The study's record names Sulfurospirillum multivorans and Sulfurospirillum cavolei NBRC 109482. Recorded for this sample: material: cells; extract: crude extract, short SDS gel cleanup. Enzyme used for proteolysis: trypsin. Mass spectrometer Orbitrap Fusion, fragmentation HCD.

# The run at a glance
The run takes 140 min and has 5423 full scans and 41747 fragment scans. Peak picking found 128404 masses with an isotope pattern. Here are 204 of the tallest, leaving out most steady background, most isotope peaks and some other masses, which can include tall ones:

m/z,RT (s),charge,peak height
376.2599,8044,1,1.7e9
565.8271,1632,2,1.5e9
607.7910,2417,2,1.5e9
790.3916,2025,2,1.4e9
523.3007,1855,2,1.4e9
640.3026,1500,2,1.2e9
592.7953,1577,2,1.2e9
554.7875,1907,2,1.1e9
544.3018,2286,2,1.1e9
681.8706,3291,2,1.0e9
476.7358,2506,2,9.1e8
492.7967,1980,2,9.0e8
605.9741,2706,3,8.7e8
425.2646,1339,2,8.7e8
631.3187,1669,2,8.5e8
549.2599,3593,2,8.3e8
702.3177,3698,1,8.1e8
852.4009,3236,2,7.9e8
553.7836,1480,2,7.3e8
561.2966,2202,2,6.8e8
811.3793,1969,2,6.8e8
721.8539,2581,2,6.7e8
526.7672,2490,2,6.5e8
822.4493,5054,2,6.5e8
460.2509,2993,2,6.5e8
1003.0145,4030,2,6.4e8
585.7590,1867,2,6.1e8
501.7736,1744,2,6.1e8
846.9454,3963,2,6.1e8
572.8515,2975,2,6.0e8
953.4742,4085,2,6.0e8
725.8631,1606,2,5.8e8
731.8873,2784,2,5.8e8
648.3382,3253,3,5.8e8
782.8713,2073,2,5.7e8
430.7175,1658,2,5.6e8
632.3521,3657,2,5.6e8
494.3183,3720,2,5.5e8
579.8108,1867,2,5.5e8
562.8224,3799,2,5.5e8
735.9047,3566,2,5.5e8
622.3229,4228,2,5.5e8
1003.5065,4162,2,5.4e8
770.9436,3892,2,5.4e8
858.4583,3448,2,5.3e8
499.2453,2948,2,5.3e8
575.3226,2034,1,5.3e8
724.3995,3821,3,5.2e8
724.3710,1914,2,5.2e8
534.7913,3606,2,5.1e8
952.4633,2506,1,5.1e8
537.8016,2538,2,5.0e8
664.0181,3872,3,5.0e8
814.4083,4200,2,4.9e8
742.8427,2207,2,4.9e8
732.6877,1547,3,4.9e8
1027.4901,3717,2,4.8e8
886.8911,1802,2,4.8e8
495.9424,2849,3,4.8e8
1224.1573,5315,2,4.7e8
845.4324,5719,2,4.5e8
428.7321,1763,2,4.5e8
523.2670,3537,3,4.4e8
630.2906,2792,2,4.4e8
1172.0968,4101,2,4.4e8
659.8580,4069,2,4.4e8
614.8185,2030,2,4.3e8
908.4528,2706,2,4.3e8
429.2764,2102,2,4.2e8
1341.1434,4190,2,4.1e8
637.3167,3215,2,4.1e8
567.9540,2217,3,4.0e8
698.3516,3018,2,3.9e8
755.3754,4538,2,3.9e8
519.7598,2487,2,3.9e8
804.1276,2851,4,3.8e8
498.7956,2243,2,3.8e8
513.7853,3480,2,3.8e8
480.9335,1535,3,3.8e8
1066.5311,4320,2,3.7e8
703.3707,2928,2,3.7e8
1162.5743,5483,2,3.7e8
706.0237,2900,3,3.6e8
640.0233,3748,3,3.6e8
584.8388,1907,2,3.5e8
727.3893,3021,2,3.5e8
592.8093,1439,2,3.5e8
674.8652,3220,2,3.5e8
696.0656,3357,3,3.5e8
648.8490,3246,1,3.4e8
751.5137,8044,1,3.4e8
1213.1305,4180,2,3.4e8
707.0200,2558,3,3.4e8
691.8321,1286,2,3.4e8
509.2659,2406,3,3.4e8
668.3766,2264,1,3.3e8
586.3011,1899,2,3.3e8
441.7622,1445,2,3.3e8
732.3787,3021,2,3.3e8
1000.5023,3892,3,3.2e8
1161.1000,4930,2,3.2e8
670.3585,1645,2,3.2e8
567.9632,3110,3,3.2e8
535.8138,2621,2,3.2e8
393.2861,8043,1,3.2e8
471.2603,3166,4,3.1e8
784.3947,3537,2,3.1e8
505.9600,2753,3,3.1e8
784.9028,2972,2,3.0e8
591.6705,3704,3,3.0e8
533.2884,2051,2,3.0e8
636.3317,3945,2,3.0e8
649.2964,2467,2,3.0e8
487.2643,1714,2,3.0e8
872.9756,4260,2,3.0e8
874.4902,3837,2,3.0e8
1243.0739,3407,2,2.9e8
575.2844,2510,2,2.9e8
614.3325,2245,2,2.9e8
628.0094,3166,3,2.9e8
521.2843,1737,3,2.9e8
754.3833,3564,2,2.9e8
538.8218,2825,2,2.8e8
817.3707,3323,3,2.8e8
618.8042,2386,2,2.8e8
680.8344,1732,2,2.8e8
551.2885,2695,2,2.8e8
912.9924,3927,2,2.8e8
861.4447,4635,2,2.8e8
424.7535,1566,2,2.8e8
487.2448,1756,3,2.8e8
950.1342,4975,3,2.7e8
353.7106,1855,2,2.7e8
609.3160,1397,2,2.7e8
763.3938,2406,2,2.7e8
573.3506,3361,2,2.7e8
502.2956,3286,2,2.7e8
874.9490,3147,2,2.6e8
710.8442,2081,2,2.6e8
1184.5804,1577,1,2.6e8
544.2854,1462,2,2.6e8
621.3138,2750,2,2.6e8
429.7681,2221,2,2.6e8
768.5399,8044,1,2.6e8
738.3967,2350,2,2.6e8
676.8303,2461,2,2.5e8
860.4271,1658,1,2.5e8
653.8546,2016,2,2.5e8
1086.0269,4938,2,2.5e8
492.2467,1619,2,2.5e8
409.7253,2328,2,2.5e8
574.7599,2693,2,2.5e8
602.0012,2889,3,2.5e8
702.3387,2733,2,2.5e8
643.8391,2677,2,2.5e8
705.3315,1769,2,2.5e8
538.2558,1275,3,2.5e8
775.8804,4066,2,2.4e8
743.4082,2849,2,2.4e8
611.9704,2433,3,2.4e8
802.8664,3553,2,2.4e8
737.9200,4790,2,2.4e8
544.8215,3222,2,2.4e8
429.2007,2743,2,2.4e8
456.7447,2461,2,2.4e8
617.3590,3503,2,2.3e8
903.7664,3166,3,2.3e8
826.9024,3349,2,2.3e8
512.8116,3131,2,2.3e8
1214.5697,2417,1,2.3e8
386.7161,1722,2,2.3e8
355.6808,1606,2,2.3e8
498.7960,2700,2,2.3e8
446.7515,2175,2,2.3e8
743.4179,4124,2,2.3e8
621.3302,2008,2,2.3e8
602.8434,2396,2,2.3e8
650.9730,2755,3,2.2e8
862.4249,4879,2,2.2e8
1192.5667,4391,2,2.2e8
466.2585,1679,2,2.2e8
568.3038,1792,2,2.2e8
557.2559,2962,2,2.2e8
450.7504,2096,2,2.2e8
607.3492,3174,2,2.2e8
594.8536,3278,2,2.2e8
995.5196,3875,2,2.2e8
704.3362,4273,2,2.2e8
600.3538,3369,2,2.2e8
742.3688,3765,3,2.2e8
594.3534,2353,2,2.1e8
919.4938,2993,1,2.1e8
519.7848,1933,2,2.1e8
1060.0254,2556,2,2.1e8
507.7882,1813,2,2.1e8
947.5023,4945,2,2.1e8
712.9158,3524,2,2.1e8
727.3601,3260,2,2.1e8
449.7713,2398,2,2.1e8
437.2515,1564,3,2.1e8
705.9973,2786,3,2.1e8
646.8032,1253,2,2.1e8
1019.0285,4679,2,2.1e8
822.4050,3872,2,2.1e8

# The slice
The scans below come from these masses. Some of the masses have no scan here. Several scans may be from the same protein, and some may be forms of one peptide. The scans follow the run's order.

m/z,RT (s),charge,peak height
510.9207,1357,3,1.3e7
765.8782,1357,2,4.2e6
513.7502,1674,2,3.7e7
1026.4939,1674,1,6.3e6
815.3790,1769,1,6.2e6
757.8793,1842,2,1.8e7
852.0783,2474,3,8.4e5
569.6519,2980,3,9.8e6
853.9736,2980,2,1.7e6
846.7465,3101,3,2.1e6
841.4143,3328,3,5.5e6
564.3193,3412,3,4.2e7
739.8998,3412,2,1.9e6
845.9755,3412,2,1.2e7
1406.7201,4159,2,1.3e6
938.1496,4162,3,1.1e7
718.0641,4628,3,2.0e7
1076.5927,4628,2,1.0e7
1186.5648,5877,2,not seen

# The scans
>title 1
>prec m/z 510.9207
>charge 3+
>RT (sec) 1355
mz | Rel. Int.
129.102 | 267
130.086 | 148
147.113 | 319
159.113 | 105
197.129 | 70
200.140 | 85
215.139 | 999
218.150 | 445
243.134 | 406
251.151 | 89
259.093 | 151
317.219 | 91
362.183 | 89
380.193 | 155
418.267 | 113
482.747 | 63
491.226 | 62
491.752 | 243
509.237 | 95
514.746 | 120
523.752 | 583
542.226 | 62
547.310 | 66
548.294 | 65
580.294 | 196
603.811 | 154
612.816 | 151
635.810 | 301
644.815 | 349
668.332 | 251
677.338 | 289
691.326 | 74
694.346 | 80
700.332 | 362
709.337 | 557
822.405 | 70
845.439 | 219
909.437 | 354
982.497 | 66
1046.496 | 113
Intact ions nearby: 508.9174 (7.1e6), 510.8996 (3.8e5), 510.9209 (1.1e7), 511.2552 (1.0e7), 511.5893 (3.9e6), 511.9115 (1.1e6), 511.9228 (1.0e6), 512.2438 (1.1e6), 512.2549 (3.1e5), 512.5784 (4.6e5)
Fragment annotation:
  147.113 y(1)
  218.150 y(2)
  317.219 y(3)
  159.113 y(3)++
  418.267 y(4)
  547.310 y(5)
  694.346 y(6)
  822.405 y(7)
  909.437 y(8)
  1046.496 y(9)
  523.752 y(9)++
  580.294 y(10)++
  644.815 y(11)++
  709.337 y(12)++
  243.134 b(2)
  129.102 y(1)-H2O
  130.086 y(1)-NH3
  200.140 y(2)-H2O
  845.439 y(8)-CH4SO
  982.497 y(9)-CH4SO
  491.752 y(9)-CH4SO++
  514.746 y(9)-H2O++
  548.294 y(10)-CH4SO++
  612.816 y(11)-CH4SO++
  635.810 y(11)-H2O++
  677.338 y(12)-CH4SO++
  700.332 y(12)-H2O++
  215.139 a(2)
  251.151 int IH
  259.093 int EE
  362.183 int EIH-H2O
  380.193 int EIH
  509.237 int EEIH
Call: LEEIHSQM[+15.9949]ETVAK, probability 0.99
From: 3-dehydroquinate dehydratase (aroQ, A0AA86AKQ7)

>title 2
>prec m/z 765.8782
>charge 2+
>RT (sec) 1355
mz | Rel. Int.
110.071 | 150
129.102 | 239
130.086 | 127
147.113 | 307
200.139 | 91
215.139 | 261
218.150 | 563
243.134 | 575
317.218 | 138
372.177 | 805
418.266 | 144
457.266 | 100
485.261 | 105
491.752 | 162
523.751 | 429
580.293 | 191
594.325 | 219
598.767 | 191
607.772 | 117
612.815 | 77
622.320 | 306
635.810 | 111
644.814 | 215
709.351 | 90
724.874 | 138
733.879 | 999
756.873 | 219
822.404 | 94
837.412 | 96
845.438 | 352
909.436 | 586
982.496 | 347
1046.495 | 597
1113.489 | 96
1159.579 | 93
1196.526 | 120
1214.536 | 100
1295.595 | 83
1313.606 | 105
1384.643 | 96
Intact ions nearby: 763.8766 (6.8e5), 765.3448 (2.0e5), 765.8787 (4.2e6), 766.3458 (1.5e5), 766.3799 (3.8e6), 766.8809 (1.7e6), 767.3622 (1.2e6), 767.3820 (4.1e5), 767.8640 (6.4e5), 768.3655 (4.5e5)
The same neutral mass as scan 1, at another charge and at about the same time. The peaks in common include that scan's y(3), y(4), y(7), y(8), y(9), y(9)++, y(10)++ and y(11)++.
Fragment annotation:
  147.113 y(1)
  218.150 y(2)
  317.218 y(3)
  418.266 y(4)
  822.404 y(7)
  909.436 y(8)
  1046.495 y(9)
  523.751 y(9)++
  1159.579 y(10)
  580.293 y(10)++
  644.814 y(11)++
  243.134 b(2)
  372.177 b(3)
  485.261 b(4)
  622.320 b(5)
  709.351 b(6)
  837.412 b(7)
  1113.489 b(9)
  1214.536 b(10)
  607.772 b(10)++
  1313.606 b(11)
  1384.643 b(12)
  129.102 y(1)-H2O
  130.086 y(1)-NH3
  200.139 y(2)-H2O
  845.438 y(8)-CH4SO
  982.496 y(9)-CH4SO
  491.752 y(9)-CH4SO++
  612.815 y(11)-CH4SO++
  635.810 y(11)-H2O++
  1196.526 b(10)-H2O
  598.767 b(10)-H2O++
  1295.595 b(11)-H2O
  215.139 a(2)
  457.266 a(4)
  594.325 a(5)
  733.879 precursor-CH4SO++
  756.873 precursor-H2O++
  110.071 immonium H
Call: LEEIHSQM[+15.9949]ETVAK, probability 0.99
From: 3-dehydroquinate dehydratase (aroQ, A0AA86AKQ7)

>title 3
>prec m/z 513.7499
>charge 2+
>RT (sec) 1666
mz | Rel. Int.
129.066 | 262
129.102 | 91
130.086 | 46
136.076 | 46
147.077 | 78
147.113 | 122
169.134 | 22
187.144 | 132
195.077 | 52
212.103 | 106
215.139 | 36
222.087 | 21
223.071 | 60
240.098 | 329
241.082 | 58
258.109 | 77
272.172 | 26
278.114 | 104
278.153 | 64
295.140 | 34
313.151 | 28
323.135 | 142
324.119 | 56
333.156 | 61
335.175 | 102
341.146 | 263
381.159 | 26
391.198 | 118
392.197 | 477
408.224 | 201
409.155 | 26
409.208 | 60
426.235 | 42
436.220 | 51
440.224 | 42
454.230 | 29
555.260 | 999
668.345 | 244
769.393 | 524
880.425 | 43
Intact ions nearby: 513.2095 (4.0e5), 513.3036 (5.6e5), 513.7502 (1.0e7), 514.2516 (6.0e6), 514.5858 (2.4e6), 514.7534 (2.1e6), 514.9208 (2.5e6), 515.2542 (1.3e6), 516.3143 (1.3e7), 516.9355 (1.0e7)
Fragment annotation:
  147.113 y(1)
  278.153 y(2)
  335.175 y(3)
  392.197 y(4)
  555.260 y(5)
  668.345 y(6)
  769.393 y(7)
  258.109 b(2)
  129.102 y(1)-H2O
  130.086 y(1)-NH3
  880.425 y(8)-NH3
  440.224 y(8)-H2O++
  240.098 b(2)-H2O
  241.082 b(2)-NH3
  341.146 b(3)-H2O
  454.230 b(4)-H2O
  187.144 int TI-CO
  215.139 int TI
  278.114 int YGG
  391.198 int IYGG
  409.155 int YGGM
  136.076 immonium Y
Call: EQTIYGGMK, probability 0.99
From: 3-dehydroquinate dehydratase (aroQ, A0AA86AKQ7)

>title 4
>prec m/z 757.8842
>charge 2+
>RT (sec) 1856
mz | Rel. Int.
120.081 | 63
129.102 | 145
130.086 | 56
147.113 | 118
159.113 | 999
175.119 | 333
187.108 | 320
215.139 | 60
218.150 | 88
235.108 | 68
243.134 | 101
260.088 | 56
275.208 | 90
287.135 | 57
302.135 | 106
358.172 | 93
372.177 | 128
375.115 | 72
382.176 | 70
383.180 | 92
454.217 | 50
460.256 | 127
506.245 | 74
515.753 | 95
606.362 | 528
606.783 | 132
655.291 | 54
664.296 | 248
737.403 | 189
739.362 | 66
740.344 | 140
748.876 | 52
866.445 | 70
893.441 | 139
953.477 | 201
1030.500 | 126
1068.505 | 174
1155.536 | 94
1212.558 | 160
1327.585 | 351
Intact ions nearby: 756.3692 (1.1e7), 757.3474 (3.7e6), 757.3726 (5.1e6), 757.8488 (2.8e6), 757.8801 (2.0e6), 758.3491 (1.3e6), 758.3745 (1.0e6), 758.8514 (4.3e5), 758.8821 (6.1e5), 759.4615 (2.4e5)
Compared with scan 1, the neutral mass is about 15.99 Da lighter. Recurring here: scan 1's b(2), y(1) and y(2). Moved by the same mass, divided by the ion's charge: scan 1's y(8) to 893.441, y(9) to 1030.500, y(9)++ to 515.753.
Fragment annotation:
  147.113 y(1)
  218.150 y(2)
  893.441 y(8)
  1030.500 y(9)
  515.753 y(9)++
  243.134 b(2)
  372.177 b(3)
  129.102 y(1)-H2O
  130.086 y(1)-NH3
  215.139 a(2)
  748.876 precursor-H2O++
Call: LEEIHSQMETVAK, probability 0.85; else LEEIHTQM[+15.9949]EAVAK, probability 0.05
From: 3-dehydroquinate dehydratase (aroQ, A0AA86AKQ7)
Probable second peptide in the scan: SVDGSDSEMPSFKK/2 at m/z 757.35, with b(2) 187.108, y(2) 275.208, b(3) 302.135, y(5) 606.362, y(6) 737.403, y(7) 866.445, y(8) 953.477, y(9) 1068.505, y(10) 1155.536, y(11) 1212.558, y(12) 1327.585

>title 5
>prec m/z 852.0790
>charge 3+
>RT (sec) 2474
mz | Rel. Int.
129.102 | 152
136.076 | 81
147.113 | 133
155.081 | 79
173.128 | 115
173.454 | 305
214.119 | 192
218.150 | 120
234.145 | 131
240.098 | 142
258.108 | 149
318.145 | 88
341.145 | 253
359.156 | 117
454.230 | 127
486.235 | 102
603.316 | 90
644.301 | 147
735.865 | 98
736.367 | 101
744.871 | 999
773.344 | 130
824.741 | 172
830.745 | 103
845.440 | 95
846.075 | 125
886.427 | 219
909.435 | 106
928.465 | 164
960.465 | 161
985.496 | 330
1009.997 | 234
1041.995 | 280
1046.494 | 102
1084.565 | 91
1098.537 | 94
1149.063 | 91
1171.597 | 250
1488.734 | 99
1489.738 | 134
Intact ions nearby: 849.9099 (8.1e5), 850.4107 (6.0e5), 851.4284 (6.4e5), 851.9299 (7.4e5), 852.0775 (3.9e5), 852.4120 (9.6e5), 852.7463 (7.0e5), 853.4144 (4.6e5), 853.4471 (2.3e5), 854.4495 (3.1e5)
Against scan 2, this peptide measures about 1023.47 Da heavier. Recurring here: scan 2's y(1), y(2), y(8) and y(9).
Fragment annotation:
  147.113 y(1)
  218.150 y(2)
  909.435 y(8)
  1046.494 y(9)
  960.465 y(17)++
  1041.995 y(18)++
  1098.537 y(19)++
  1149.063 y(20)++
  258.108 b(2)
  359.156 b(3)
  129.102 y(1)-H2O
  845.440 y(8)-CH4SO
  928.465 y(17)-CH4SO++
  1009.997 y(18)-CH4SO++
  240.098 b(2)-H2O
  341.145 b(3)-H2O
  454.230 b(4)-H2O
  830.745 precursor-CH4SO+++
  846.075 precursor-H2O+++
  136.076 immonium Y
Call: EQTIYGGM[+15.9949]KLEEIHSQM[+15.9949]ETVAK, probability 0.90
From: 3-dehydroquinate dehydratase (aroQ, A0AA86AKQ7)

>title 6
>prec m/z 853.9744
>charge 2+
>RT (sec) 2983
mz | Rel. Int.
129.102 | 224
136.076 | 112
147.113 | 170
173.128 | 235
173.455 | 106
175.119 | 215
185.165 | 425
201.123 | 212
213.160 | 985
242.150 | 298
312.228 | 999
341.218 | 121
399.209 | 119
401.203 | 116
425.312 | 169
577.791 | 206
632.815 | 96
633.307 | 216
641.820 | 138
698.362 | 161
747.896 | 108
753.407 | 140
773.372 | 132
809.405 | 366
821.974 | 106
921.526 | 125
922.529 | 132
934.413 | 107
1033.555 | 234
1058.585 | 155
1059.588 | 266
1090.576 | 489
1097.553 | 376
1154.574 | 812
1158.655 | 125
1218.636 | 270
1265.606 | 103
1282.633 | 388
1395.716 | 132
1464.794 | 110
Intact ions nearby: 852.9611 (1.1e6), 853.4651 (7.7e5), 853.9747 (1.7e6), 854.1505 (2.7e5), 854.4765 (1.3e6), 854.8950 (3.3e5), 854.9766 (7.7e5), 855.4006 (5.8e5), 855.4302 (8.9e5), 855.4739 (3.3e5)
Fragment annotation:
  175.119 y(1)
  399.209 y(3)
  773.372 y(6)
  1097.553 y(9)
  1154.574 y(10)
  577.791 y(10)++
  1282.633 y(11)
  641.820 y(11)++
  1395.716 y(12)
  698.362 y(12)++
  747.896 y(13)++
  213.160 b(2)
  312.228 b(3)
  425.312 b(4)
  1033.555 y(9)-CH4SO
  1090.576 y(10)-CH4SO
  1218.636 y(11)-CH4SO
  1265.606 y(11)-NH3
  632.815 y(11)-H2O++
  633.307 y(11)-NH3++
  185.165 a(2)
  821.974 precursor-CH4SO++
  173.128 int LS-CO
  201.123 int LS
  242.150 int IQ
  341.218 int VIQ
Call: IVVIQGPNLNM[+15.9949]LSHR, probability 0.99
From: 3-dehydroquinate dehydratase (aroQ, A0AA86AKQ7)

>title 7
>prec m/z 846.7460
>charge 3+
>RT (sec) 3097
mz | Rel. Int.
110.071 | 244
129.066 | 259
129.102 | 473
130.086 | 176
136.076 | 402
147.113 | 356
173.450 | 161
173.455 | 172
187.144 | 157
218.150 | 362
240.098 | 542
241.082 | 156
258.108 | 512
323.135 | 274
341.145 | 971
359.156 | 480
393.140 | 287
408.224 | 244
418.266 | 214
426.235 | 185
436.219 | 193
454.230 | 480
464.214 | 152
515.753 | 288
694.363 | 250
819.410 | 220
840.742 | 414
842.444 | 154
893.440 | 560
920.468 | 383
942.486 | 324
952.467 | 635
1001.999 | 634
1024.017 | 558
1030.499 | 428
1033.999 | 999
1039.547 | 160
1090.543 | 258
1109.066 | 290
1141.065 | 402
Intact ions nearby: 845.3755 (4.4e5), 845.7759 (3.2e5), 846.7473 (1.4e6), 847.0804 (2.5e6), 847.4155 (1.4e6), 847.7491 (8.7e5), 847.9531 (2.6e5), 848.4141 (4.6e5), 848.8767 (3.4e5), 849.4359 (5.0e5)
Against scan 5, the neutral mass is about 16.00 Da lighter. The peaks in common include scan 5's b(2), b(3), y(1) and y(2). Moved by the same mass, divided by the ion's charge: scan 5's y(8) to 893.440, y(9) to 1030.499, y(17)++ to 952.467, y(18)++ to 1033.999, y(19)++ to 1090.543.
Fragment annotation:
  147.113 y(1)
  218.150 y(2)
  418.266 y(4)
  893.440 y(8)
  1030.499 y(9)
  515.753 y(9)++
  952.467 y(17)++
  1033.999 y(18)++
  1090.543 y(19)++
  1141.065 y(20)++
  258.108 b(2)
  359.156 b(3)
  129.102 y(1)-H2O
  130.086 y(1)-NH3
  920.468 y(17)-CH4SO++
  1001.999 y(18)-CH4SO++
  1109.066 y(20)-CH4SO++
  240.098 b(2)-H2O
  241.082 b(2)-NH3
  341.145 b(3)-H2O
  454.230 b(4)-H2O
  840.742 precursor-H2O+++
  110.071 immonium H
  136.076 immonium Y
Call: EQTIYGGM[+15.9949]KLEEIHSQMETVAK, probability 0.90
From: 3-dehydroquinate dehydratase (aroQ, A0AA86AKQ7)

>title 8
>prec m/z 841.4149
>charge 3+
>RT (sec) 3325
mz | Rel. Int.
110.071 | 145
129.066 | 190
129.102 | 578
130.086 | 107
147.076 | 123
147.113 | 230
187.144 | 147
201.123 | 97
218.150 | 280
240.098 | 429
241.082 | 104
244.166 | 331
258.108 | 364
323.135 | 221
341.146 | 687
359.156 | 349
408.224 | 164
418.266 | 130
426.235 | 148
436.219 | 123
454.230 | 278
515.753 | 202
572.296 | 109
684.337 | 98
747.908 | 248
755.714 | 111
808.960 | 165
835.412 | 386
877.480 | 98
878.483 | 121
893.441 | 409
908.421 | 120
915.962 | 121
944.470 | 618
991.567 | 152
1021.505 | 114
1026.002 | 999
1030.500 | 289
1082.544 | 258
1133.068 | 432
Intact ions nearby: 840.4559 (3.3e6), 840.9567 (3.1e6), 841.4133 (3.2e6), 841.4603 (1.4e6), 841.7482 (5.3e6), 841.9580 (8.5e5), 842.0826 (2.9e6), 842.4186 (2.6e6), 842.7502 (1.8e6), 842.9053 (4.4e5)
Against scan 7, this peptide measures about 15.99 Da lighter. Shared peaks include scan 7's b(2), b(3), y(1), y(2), y(4), y(8), y(9) and y(9)++. Moved by the same mass, divided by the ion's charge: that scan's y(17)++ to 944.470, y(18)++ to 1026.002, y(19)++ to 1082.544, y(20)++ to 1133.068.
Fragment annotation:
  147.113 y(1)
  218.150 y(2)
  418.266 y(4)
  893.441 y(8)
  1030.500 y(9)
  515.753 y(9)++
  572.296 y(10)++
  915.962 y(16)++
  944.470 y(17)++
  1026.002 y(18)++
  1082.544 y(19)++
  1133.068 y(20)++
  755.714 y(20)+++
  258.108 b(2)
  359.156 b(3)
  129.102 y(1)-H2O
  130.086 y(1)-NH3
  201.123 y(2)-NH3
  240.098 b(2)-H2O
  241.082 b(2)-NH3
  341.146 b(3)-H2O
  454.230 b(4)-H2O
  835.412 precursor-H2O+++
  110.071 immonium H
Call: EQTIYGGMKLEEIHSQMETVAK, probability 0.99
From: 3-dehydroquinate dehydratase (aroQ, A0AA86AKQ7)

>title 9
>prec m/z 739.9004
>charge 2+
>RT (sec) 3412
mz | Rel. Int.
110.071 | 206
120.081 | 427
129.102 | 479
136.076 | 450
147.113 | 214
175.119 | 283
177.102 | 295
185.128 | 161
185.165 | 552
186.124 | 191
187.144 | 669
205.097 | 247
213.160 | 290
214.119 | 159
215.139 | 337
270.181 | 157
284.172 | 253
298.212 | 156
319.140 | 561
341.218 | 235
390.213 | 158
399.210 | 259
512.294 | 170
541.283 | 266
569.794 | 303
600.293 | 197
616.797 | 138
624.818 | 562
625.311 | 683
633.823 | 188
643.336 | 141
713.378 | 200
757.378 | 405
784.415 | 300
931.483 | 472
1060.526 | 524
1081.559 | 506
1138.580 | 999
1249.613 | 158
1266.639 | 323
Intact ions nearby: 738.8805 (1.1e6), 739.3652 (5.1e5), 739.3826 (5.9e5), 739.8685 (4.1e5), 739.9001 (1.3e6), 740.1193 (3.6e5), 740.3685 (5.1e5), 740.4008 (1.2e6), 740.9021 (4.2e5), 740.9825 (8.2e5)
Compared with scan 6, the neutral mass is about 228.15 Da lighter. Recurring here: scan 6's y(1) and y(3). Shifted by that mass, divided by the ion's charge: that scan's y(13)++ to 633.823 (y(11)++ here).
Fragment annotation:
  175.119 y(1)
  399.210 y(3)
  512.294 y(4)
  643.336 y(5)
  757.378 y(6)
  1081.559 y(9)
  541.283 y(9)++
  1138.580 y(10)
  569.794 y(10)++
  1266.639 y(11)
  633.823 y(11)++
  213.160 b(2)
  341.218 b(3)
  1249.613 y(11)-NH3
  624.818 y(11)-H2O++
  625.311 y(11)-NH3++
  185.165 a(2)
  110.071 immonium H
Call: VIQGPNLNMLSHR, probability 0.99
From: 3-dehydroquinate dehydratase (aroQ, A0AA86AKQ7)

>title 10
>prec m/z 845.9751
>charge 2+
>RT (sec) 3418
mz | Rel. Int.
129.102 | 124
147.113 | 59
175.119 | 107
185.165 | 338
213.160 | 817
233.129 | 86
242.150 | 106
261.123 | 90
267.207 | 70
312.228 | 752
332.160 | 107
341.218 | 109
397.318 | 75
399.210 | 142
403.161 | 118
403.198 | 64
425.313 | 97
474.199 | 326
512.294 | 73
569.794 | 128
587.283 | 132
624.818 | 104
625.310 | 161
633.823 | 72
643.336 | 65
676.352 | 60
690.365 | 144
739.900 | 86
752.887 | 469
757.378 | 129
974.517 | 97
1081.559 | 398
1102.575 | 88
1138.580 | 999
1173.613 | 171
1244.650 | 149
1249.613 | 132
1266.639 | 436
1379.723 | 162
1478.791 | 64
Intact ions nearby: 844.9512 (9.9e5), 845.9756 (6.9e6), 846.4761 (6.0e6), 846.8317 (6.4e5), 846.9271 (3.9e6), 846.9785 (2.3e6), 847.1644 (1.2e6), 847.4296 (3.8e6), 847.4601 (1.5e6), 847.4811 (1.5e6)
Against scan 6, the neutral mass is about 16.00 Da lighter. Shared peaks include that scan's b(2), b(3), b(4), y(1) and y(3). Moved by the same mass, divided by the ion's charge: that scan's y(6) to 757.378, y(9) to 1081.559, y(10) to 1138.580, y(10)++ to 569.794, y(11) to 1266.639.
Fragment annotation:
  175.119 y(1)
  399.210 y(3)
  512.294 y(4)
  643.336 y(5)
  757.378 y(6)
  1081.559 y(9)
  1138.580 y(10)
  569.794 y(10)++
  1266.639 y(11)
  633.823 y(11)++
  1379.723 y(12)
  690.365 y(12)++
  1478.791 y(13)
  739.900 y(13)++
  213.160 b(2)
  312.228 b(3)
  425.313 b(4)
  1249.613 y(11)-NH3
  624.818 y(11)-H2O++
  625.310 y(11)-NH3++
  185.165 a(2)
  397.318 a(4)
  242.150 int IQ
  341.218 int VIQ
Call: IVVIQGPNLNMLSHR, probability 0.99
From: 3-dehydroquinate dehydratase (aroQ, A0AA86AKQ7)
Probable second peptide in the scan: STPYAAQQAVEDALTK/2 at m/z 846.93, with y(1) 147.113, y(6) 676.352, y(9) 974.517, y(10) 1102.575, y(11) 1173.613, y(12) 1244.650

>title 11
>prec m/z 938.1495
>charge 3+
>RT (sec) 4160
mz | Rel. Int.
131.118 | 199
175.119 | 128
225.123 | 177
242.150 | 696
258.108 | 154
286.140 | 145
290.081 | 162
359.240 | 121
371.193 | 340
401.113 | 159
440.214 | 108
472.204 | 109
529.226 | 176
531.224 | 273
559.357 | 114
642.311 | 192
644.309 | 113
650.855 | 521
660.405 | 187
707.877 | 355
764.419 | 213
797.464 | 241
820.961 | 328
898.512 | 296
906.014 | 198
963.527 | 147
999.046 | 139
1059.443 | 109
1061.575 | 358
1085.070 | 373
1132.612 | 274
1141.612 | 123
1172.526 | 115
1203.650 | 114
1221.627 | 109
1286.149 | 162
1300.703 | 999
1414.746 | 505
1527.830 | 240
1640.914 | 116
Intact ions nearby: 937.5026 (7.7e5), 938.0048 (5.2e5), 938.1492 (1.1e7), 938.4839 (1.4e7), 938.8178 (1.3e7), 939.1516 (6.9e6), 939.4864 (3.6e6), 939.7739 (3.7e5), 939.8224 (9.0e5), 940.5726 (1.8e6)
Fragment annotation:
  175.119 y(1)
  359.240 y(3)
  559.357 y(5)
  660.405 y(6)
  797.464 y(7)
  898.512 y(8)
  1061.575 y(9)
  1132.612 y(10)
  1203.650 y(11)
  1300.703 y(12)
  650.855 y(12)++
  1414.746 y(13)
  707.877 y(13)++
  1527.830 y(14)
  764.419 y(14)++
  1640.914 y(15)
  820.961 y(15)++
  906.014 y(17)++
  963.527 y(18)++
  999.046 y(19)++
  1085.070 y(21)++
  1141.612 y(22)++
  1221.627 y(23)++
  1286.149 y(24)++
  242.150 b(2)
  371.193 b(3)
  531.224 b(4)
  644.309 b(5)
  1059.443 b(10)
  1172.526 b(11)
  225.123 b(2)-NH3
  258.108 int QE
  286.140 int LGD
  290.081 int EC[+57.0215]
Call: IQEC[+57.0215]LGDADGIIINPAAYTHTSIAIR, probability 0.99
From: 3-dehydroquinate dehydratase (aroQ, A0AA86AKQ7)

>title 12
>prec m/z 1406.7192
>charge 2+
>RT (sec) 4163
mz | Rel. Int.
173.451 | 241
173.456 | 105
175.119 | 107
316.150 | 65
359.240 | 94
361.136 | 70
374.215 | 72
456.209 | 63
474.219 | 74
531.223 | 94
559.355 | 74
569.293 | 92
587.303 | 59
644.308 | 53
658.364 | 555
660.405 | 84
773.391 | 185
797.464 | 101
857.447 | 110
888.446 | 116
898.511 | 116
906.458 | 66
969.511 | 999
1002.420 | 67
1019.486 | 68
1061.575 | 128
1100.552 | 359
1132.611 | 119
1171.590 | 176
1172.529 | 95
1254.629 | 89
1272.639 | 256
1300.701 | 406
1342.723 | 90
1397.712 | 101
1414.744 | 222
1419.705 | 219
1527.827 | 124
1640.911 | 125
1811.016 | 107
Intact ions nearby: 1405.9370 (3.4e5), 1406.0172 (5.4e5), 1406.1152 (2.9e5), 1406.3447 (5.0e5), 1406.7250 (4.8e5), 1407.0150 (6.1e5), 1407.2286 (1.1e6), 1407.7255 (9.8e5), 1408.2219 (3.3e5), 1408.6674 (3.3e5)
The same neutral mass as scan 11, at another charge and at about the same time. Shared peaks include scan 11's y(7), y(8), y(9), y(10), y(12), y(13), y(14) and y(15).
Fragment annotation:
  175.119 y(1)
  359.240 y(3)
  559.355 y(5)
  660.405 y(6)
  797.464 y(7)
  898.511 y(8)
  1061.575 y(9)
  1132.611 y(10)
  1300.701 y(12)
  1414.744 y(13)
  1527.827 y(14)
  1640.911 y(15)
  1811.016 y(17)
  531.223 b(4)
  644.308 b(5)
  1002.420 b(9)
  1172.529 b(11)
  1397.712 precursor-H2O++
Call: IQEC[+57.0215]LGDADGIIINPAAYTHTSIAIR, probability 0.99
From: 3-dehydroquinate dehydratase (aroQ, A0AA86AKQ7)

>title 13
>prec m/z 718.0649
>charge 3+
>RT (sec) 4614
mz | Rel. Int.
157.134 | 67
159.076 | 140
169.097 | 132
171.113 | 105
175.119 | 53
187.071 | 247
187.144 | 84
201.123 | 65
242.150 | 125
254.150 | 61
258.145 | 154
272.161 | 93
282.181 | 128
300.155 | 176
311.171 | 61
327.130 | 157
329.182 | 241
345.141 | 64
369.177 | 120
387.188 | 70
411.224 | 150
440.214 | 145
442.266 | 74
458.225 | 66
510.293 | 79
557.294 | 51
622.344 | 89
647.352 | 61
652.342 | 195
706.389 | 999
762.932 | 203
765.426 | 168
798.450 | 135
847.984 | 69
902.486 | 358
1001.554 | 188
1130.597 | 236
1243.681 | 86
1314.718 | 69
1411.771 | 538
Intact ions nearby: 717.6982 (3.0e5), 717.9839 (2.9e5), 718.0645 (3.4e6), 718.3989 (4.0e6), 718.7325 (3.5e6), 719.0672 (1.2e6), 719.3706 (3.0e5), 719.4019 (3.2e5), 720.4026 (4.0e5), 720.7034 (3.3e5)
Fragment annotation:
  175.119 y(1)
  652.342 y(5)
  765.426 y(6)
  902.486 y(7)
  1001.554 y(8)
  1130.597 y(9)
  1243.681 y(10)
  622.344 y(10)++
  1314.718 y(11)
  1411.771 y(12)
  706.389 y(12)++
  762.932 y(13)++
  798.450 y(14)++
  847.984 y(15)++
  187.071 b(2)
  300.155 b(3)
  387.188 b(4)
  458.225 b(5)
  557.294 b(6)
  369.177 b(4)-H2O
  440.214 b(5)-H2O
  159.076 a(2)
  272.161 a(3)
  169.097 int PA
  171.113 int AV
  201.123 int IS
  242.150 int AVA
  258.145 int SAV
  282.181 int ALP
  329.182 int SAVA
  411.224 int PAIE
  510.293 int PAIEV
  647.352 int PAIEVH
Call: DAISAVALPAIEVHISNIYR, probability 0.99
From: 3-dehydroquinate dehydratase (aroQ, A0AA86AKQ7)

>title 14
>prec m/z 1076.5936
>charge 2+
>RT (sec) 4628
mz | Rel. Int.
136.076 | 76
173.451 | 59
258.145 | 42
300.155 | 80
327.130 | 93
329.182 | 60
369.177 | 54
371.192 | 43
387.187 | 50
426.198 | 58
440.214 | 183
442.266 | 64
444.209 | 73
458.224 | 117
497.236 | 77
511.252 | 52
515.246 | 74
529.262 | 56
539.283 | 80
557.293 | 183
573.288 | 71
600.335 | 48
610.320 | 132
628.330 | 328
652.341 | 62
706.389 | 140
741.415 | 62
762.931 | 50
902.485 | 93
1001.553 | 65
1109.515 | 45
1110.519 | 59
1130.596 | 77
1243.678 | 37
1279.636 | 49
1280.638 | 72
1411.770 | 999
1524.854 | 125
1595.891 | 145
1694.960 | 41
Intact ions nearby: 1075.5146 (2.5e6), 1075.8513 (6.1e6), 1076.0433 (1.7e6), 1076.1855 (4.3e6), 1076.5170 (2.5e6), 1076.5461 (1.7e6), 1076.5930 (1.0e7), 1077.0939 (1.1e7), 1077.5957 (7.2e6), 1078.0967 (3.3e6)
Same neutral mass as scan 13, in a different charge state and at about the same time. Shared peaks include scan 13's y(5), y(7), y(8), y(9), y(10), y(12), y(12)++ and y(13)++.
Fragment annotation:
  652.341 y(5)
  902.485 y(7)
  1001.553 y(8)
  1130.596 y(9)
  1243.678 y(10)
  1411.770 y(12)
  706.389 y(12)++
  1524.854 y(13)
  762.931 y(13)++
  1595.891 y(14)
  1694.960 y(15)
  300.155 b(3)
  387.187 b(4)
  458.224 b(5)
  557.293 b(6)
  628.330 b(7)
  741.415 b(8)
  369.177 b(4)-H2O
  440.214 b(5)-H2O
  539.283 b(6)-H2O
  610.320 b(7)-H2O
  600.335 a(7)
  258.145 int SAV
  329.182 int SAVA
  136.076 immonium Y
Call: DAISAVALPAIEVHISNIYR, probability 0.99
From: 3-dehydroquinate dehydratase (aroQ, A0AA86AKQ7)

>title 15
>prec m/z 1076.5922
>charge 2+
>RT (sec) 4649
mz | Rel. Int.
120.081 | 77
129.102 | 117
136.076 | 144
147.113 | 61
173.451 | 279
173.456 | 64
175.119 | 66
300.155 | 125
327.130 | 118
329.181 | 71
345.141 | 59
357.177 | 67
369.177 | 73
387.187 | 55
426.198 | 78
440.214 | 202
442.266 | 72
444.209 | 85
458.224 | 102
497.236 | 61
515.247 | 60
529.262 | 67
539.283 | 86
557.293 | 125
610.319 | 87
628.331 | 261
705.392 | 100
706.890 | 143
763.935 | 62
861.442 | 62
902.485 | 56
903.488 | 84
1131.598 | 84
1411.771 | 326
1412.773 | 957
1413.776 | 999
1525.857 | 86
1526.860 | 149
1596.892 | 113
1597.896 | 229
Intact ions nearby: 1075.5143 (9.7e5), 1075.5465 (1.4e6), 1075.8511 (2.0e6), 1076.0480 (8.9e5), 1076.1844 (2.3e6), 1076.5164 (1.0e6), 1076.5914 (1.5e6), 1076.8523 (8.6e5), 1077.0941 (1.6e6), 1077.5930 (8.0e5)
The same precursor as scan 14 and at about the same time. Shared peaks include scan 14's b(3), b(4), b(5), b(6), b(7), y(7) and y(12).
Fragment annotation:
  175.119 y(1)
  902.485 y(7)
  1411.771 y(12)
  300.155 b(3)
  387.187 b(4)
  458.224 b(5)
  557.293 b(6)
  628.331 b(7)
  369.177 b(4)-H2O
  440.214 b(5)-H2O
  539.283 b(6)-H2O
  610.319 b(7)-H2O
  329.181 int SAVA
  136.076 immonium Y
Call: DAISAVALPAIEVHISNIYR, probability 0.90
From: 3-dehydroquinate dehydratase (aroQ, A0AA86AKQ7)

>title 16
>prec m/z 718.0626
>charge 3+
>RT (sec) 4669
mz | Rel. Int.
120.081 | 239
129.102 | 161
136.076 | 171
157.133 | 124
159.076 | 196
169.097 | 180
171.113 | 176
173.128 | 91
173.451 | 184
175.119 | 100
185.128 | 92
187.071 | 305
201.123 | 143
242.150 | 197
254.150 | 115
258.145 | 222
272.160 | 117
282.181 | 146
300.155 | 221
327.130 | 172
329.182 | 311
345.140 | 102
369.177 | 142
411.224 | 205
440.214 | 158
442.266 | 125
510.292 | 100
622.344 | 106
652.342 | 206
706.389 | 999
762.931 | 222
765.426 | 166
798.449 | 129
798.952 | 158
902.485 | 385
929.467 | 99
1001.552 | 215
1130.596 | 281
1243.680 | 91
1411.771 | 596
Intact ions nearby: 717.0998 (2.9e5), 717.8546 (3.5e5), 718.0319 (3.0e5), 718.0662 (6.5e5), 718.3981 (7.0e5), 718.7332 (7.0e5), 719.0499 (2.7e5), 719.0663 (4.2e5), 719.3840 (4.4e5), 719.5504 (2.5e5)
The same neutral mass as scan 15, in a different charge state and at about the same time. The peaks in common include scan 15's b(3), y(1), y(7) and y(12).
Fragment annotation:
  175.119 y(1)
  652.342 y(5)
  765.426 y(6)
  902.485 y(7)
  1001.552 y(8)
  1130.596 y(9)
  1243.680 y(10)
  622.344 y(10)++
  1411.771 y(12)
  706.389 y(12)++
  762.931 y(13)++
  798.449 y(14)++
  187.071 b(2)
  300.155 b(3)
  369.177 b(4)-H2O
  440.214 b(5)-H2O
  159.076 a(2)
  272.160 a(3)
  157.133 int AI-CO
  169.097 int PA
  171.113 int AV
  173.128 int IS-CO
  185.128 int AI
  201.123 int IS
  242.150 int AVA
  258.145 int SAV
  282.181 int ALP
  329.182 int SAVA
  411.224 int PAIE
  510.292 int PAIEV
  136.076 immonium Y
  798.952 y(14)++ iso1
Call: DAISAVALPAIEVHISNIYR, probability 0.99
From: 3-dehydroquinate dehydratase (aroQ, A0AA86AKQ7)

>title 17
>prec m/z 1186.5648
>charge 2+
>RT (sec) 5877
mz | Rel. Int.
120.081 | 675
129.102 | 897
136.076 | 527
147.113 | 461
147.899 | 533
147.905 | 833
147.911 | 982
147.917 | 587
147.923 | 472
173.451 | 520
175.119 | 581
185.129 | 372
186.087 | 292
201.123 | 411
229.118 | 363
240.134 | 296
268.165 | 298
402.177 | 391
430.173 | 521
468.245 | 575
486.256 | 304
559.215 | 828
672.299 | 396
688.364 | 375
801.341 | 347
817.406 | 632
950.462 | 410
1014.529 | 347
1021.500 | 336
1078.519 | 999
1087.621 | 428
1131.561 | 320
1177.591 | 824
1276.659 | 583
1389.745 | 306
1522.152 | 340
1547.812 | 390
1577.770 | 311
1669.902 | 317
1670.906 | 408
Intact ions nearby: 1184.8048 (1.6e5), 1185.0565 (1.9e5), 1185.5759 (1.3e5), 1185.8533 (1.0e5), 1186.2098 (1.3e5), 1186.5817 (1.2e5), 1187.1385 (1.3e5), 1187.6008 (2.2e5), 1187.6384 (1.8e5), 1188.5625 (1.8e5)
Fragment annotation:
  175.119 y(1)
  688.364 y(6)
  817.406 y(7)
  1131.561 y(10)
  430.173 b(4)-NH3
  559.215 b(5)-NH3
  672.299 b(6)-NH3
  801.341 b(7)-NH3
  120.081 immonium F
Call: QNGFEIEFFQSNLEGEIVDR with an M+1 precursor, probability 0.55
From: 3-dehydroquinate dehydratase (aroQ, A0AA86AKQ7), if the peptide is right

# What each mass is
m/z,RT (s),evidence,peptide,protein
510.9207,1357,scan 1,LEEIHSQM[+15.9949]ETVAK,aroQ
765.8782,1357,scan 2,LEEIHSQM[+15.9949]ETVAK,aroQ
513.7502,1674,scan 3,EQTIYGGMK,aroQ
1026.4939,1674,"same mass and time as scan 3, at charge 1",EQTIYGGMK,aroQ
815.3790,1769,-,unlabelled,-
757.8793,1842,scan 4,LEEIHSQMETVAK,aroQ
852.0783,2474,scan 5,EQTIYGGM[+15.9949]KLEEIHSQM[+15.9949]ETVAK,aroQ
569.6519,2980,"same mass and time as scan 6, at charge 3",IVVIQGPNLNM[+15.9949]LSHR,aroQ
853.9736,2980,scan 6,IVVIQGPNLNM[+15.9949]LSHR,aroQ
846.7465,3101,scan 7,EQTIYGGM[+15.9949]KLEEIHSQMETVAK,aroQ
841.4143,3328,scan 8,EQTIYGGMKLEEIHSQMETVAK,aroQ
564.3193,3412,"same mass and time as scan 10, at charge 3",IVVIQGPNLNMLSHR,aroQ
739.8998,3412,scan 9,VIQGPNLNMLSHR,aroQ
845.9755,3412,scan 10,IVVIQGPNLNMLSHR,aroQ
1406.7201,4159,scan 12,IQEC[+57.0215]LGDADGIIINPAAYTHTSIAIR,aroQ
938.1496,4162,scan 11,IQEC[+57.0215]LGDADGIIINPAAYTHTSIAIR,aroQ
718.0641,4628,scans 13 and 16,DAISAVALPAIEVHISNIYR,aroQ
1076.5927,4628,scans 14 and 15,DAISAVALPAIEVHISNIYR,aroQ
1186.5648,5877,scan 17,QNGFEIEFFQSNLEGEIVDR with an M+1 precursor (uncertain),"aroQ, if the peptide is right"

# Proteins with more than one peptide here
- Scans 1, 2, 3, 4, 5, 6, 7, 8, 9, 10, 11, 12, 13, 14, 15 and 16: 7 peptides of 3-dehydroquinate dehydratase (aroQ, A0AA86AKQ7). These scans cover residues 3-39 and 60-105 of its 161 residues. Scan 17 may belong here too.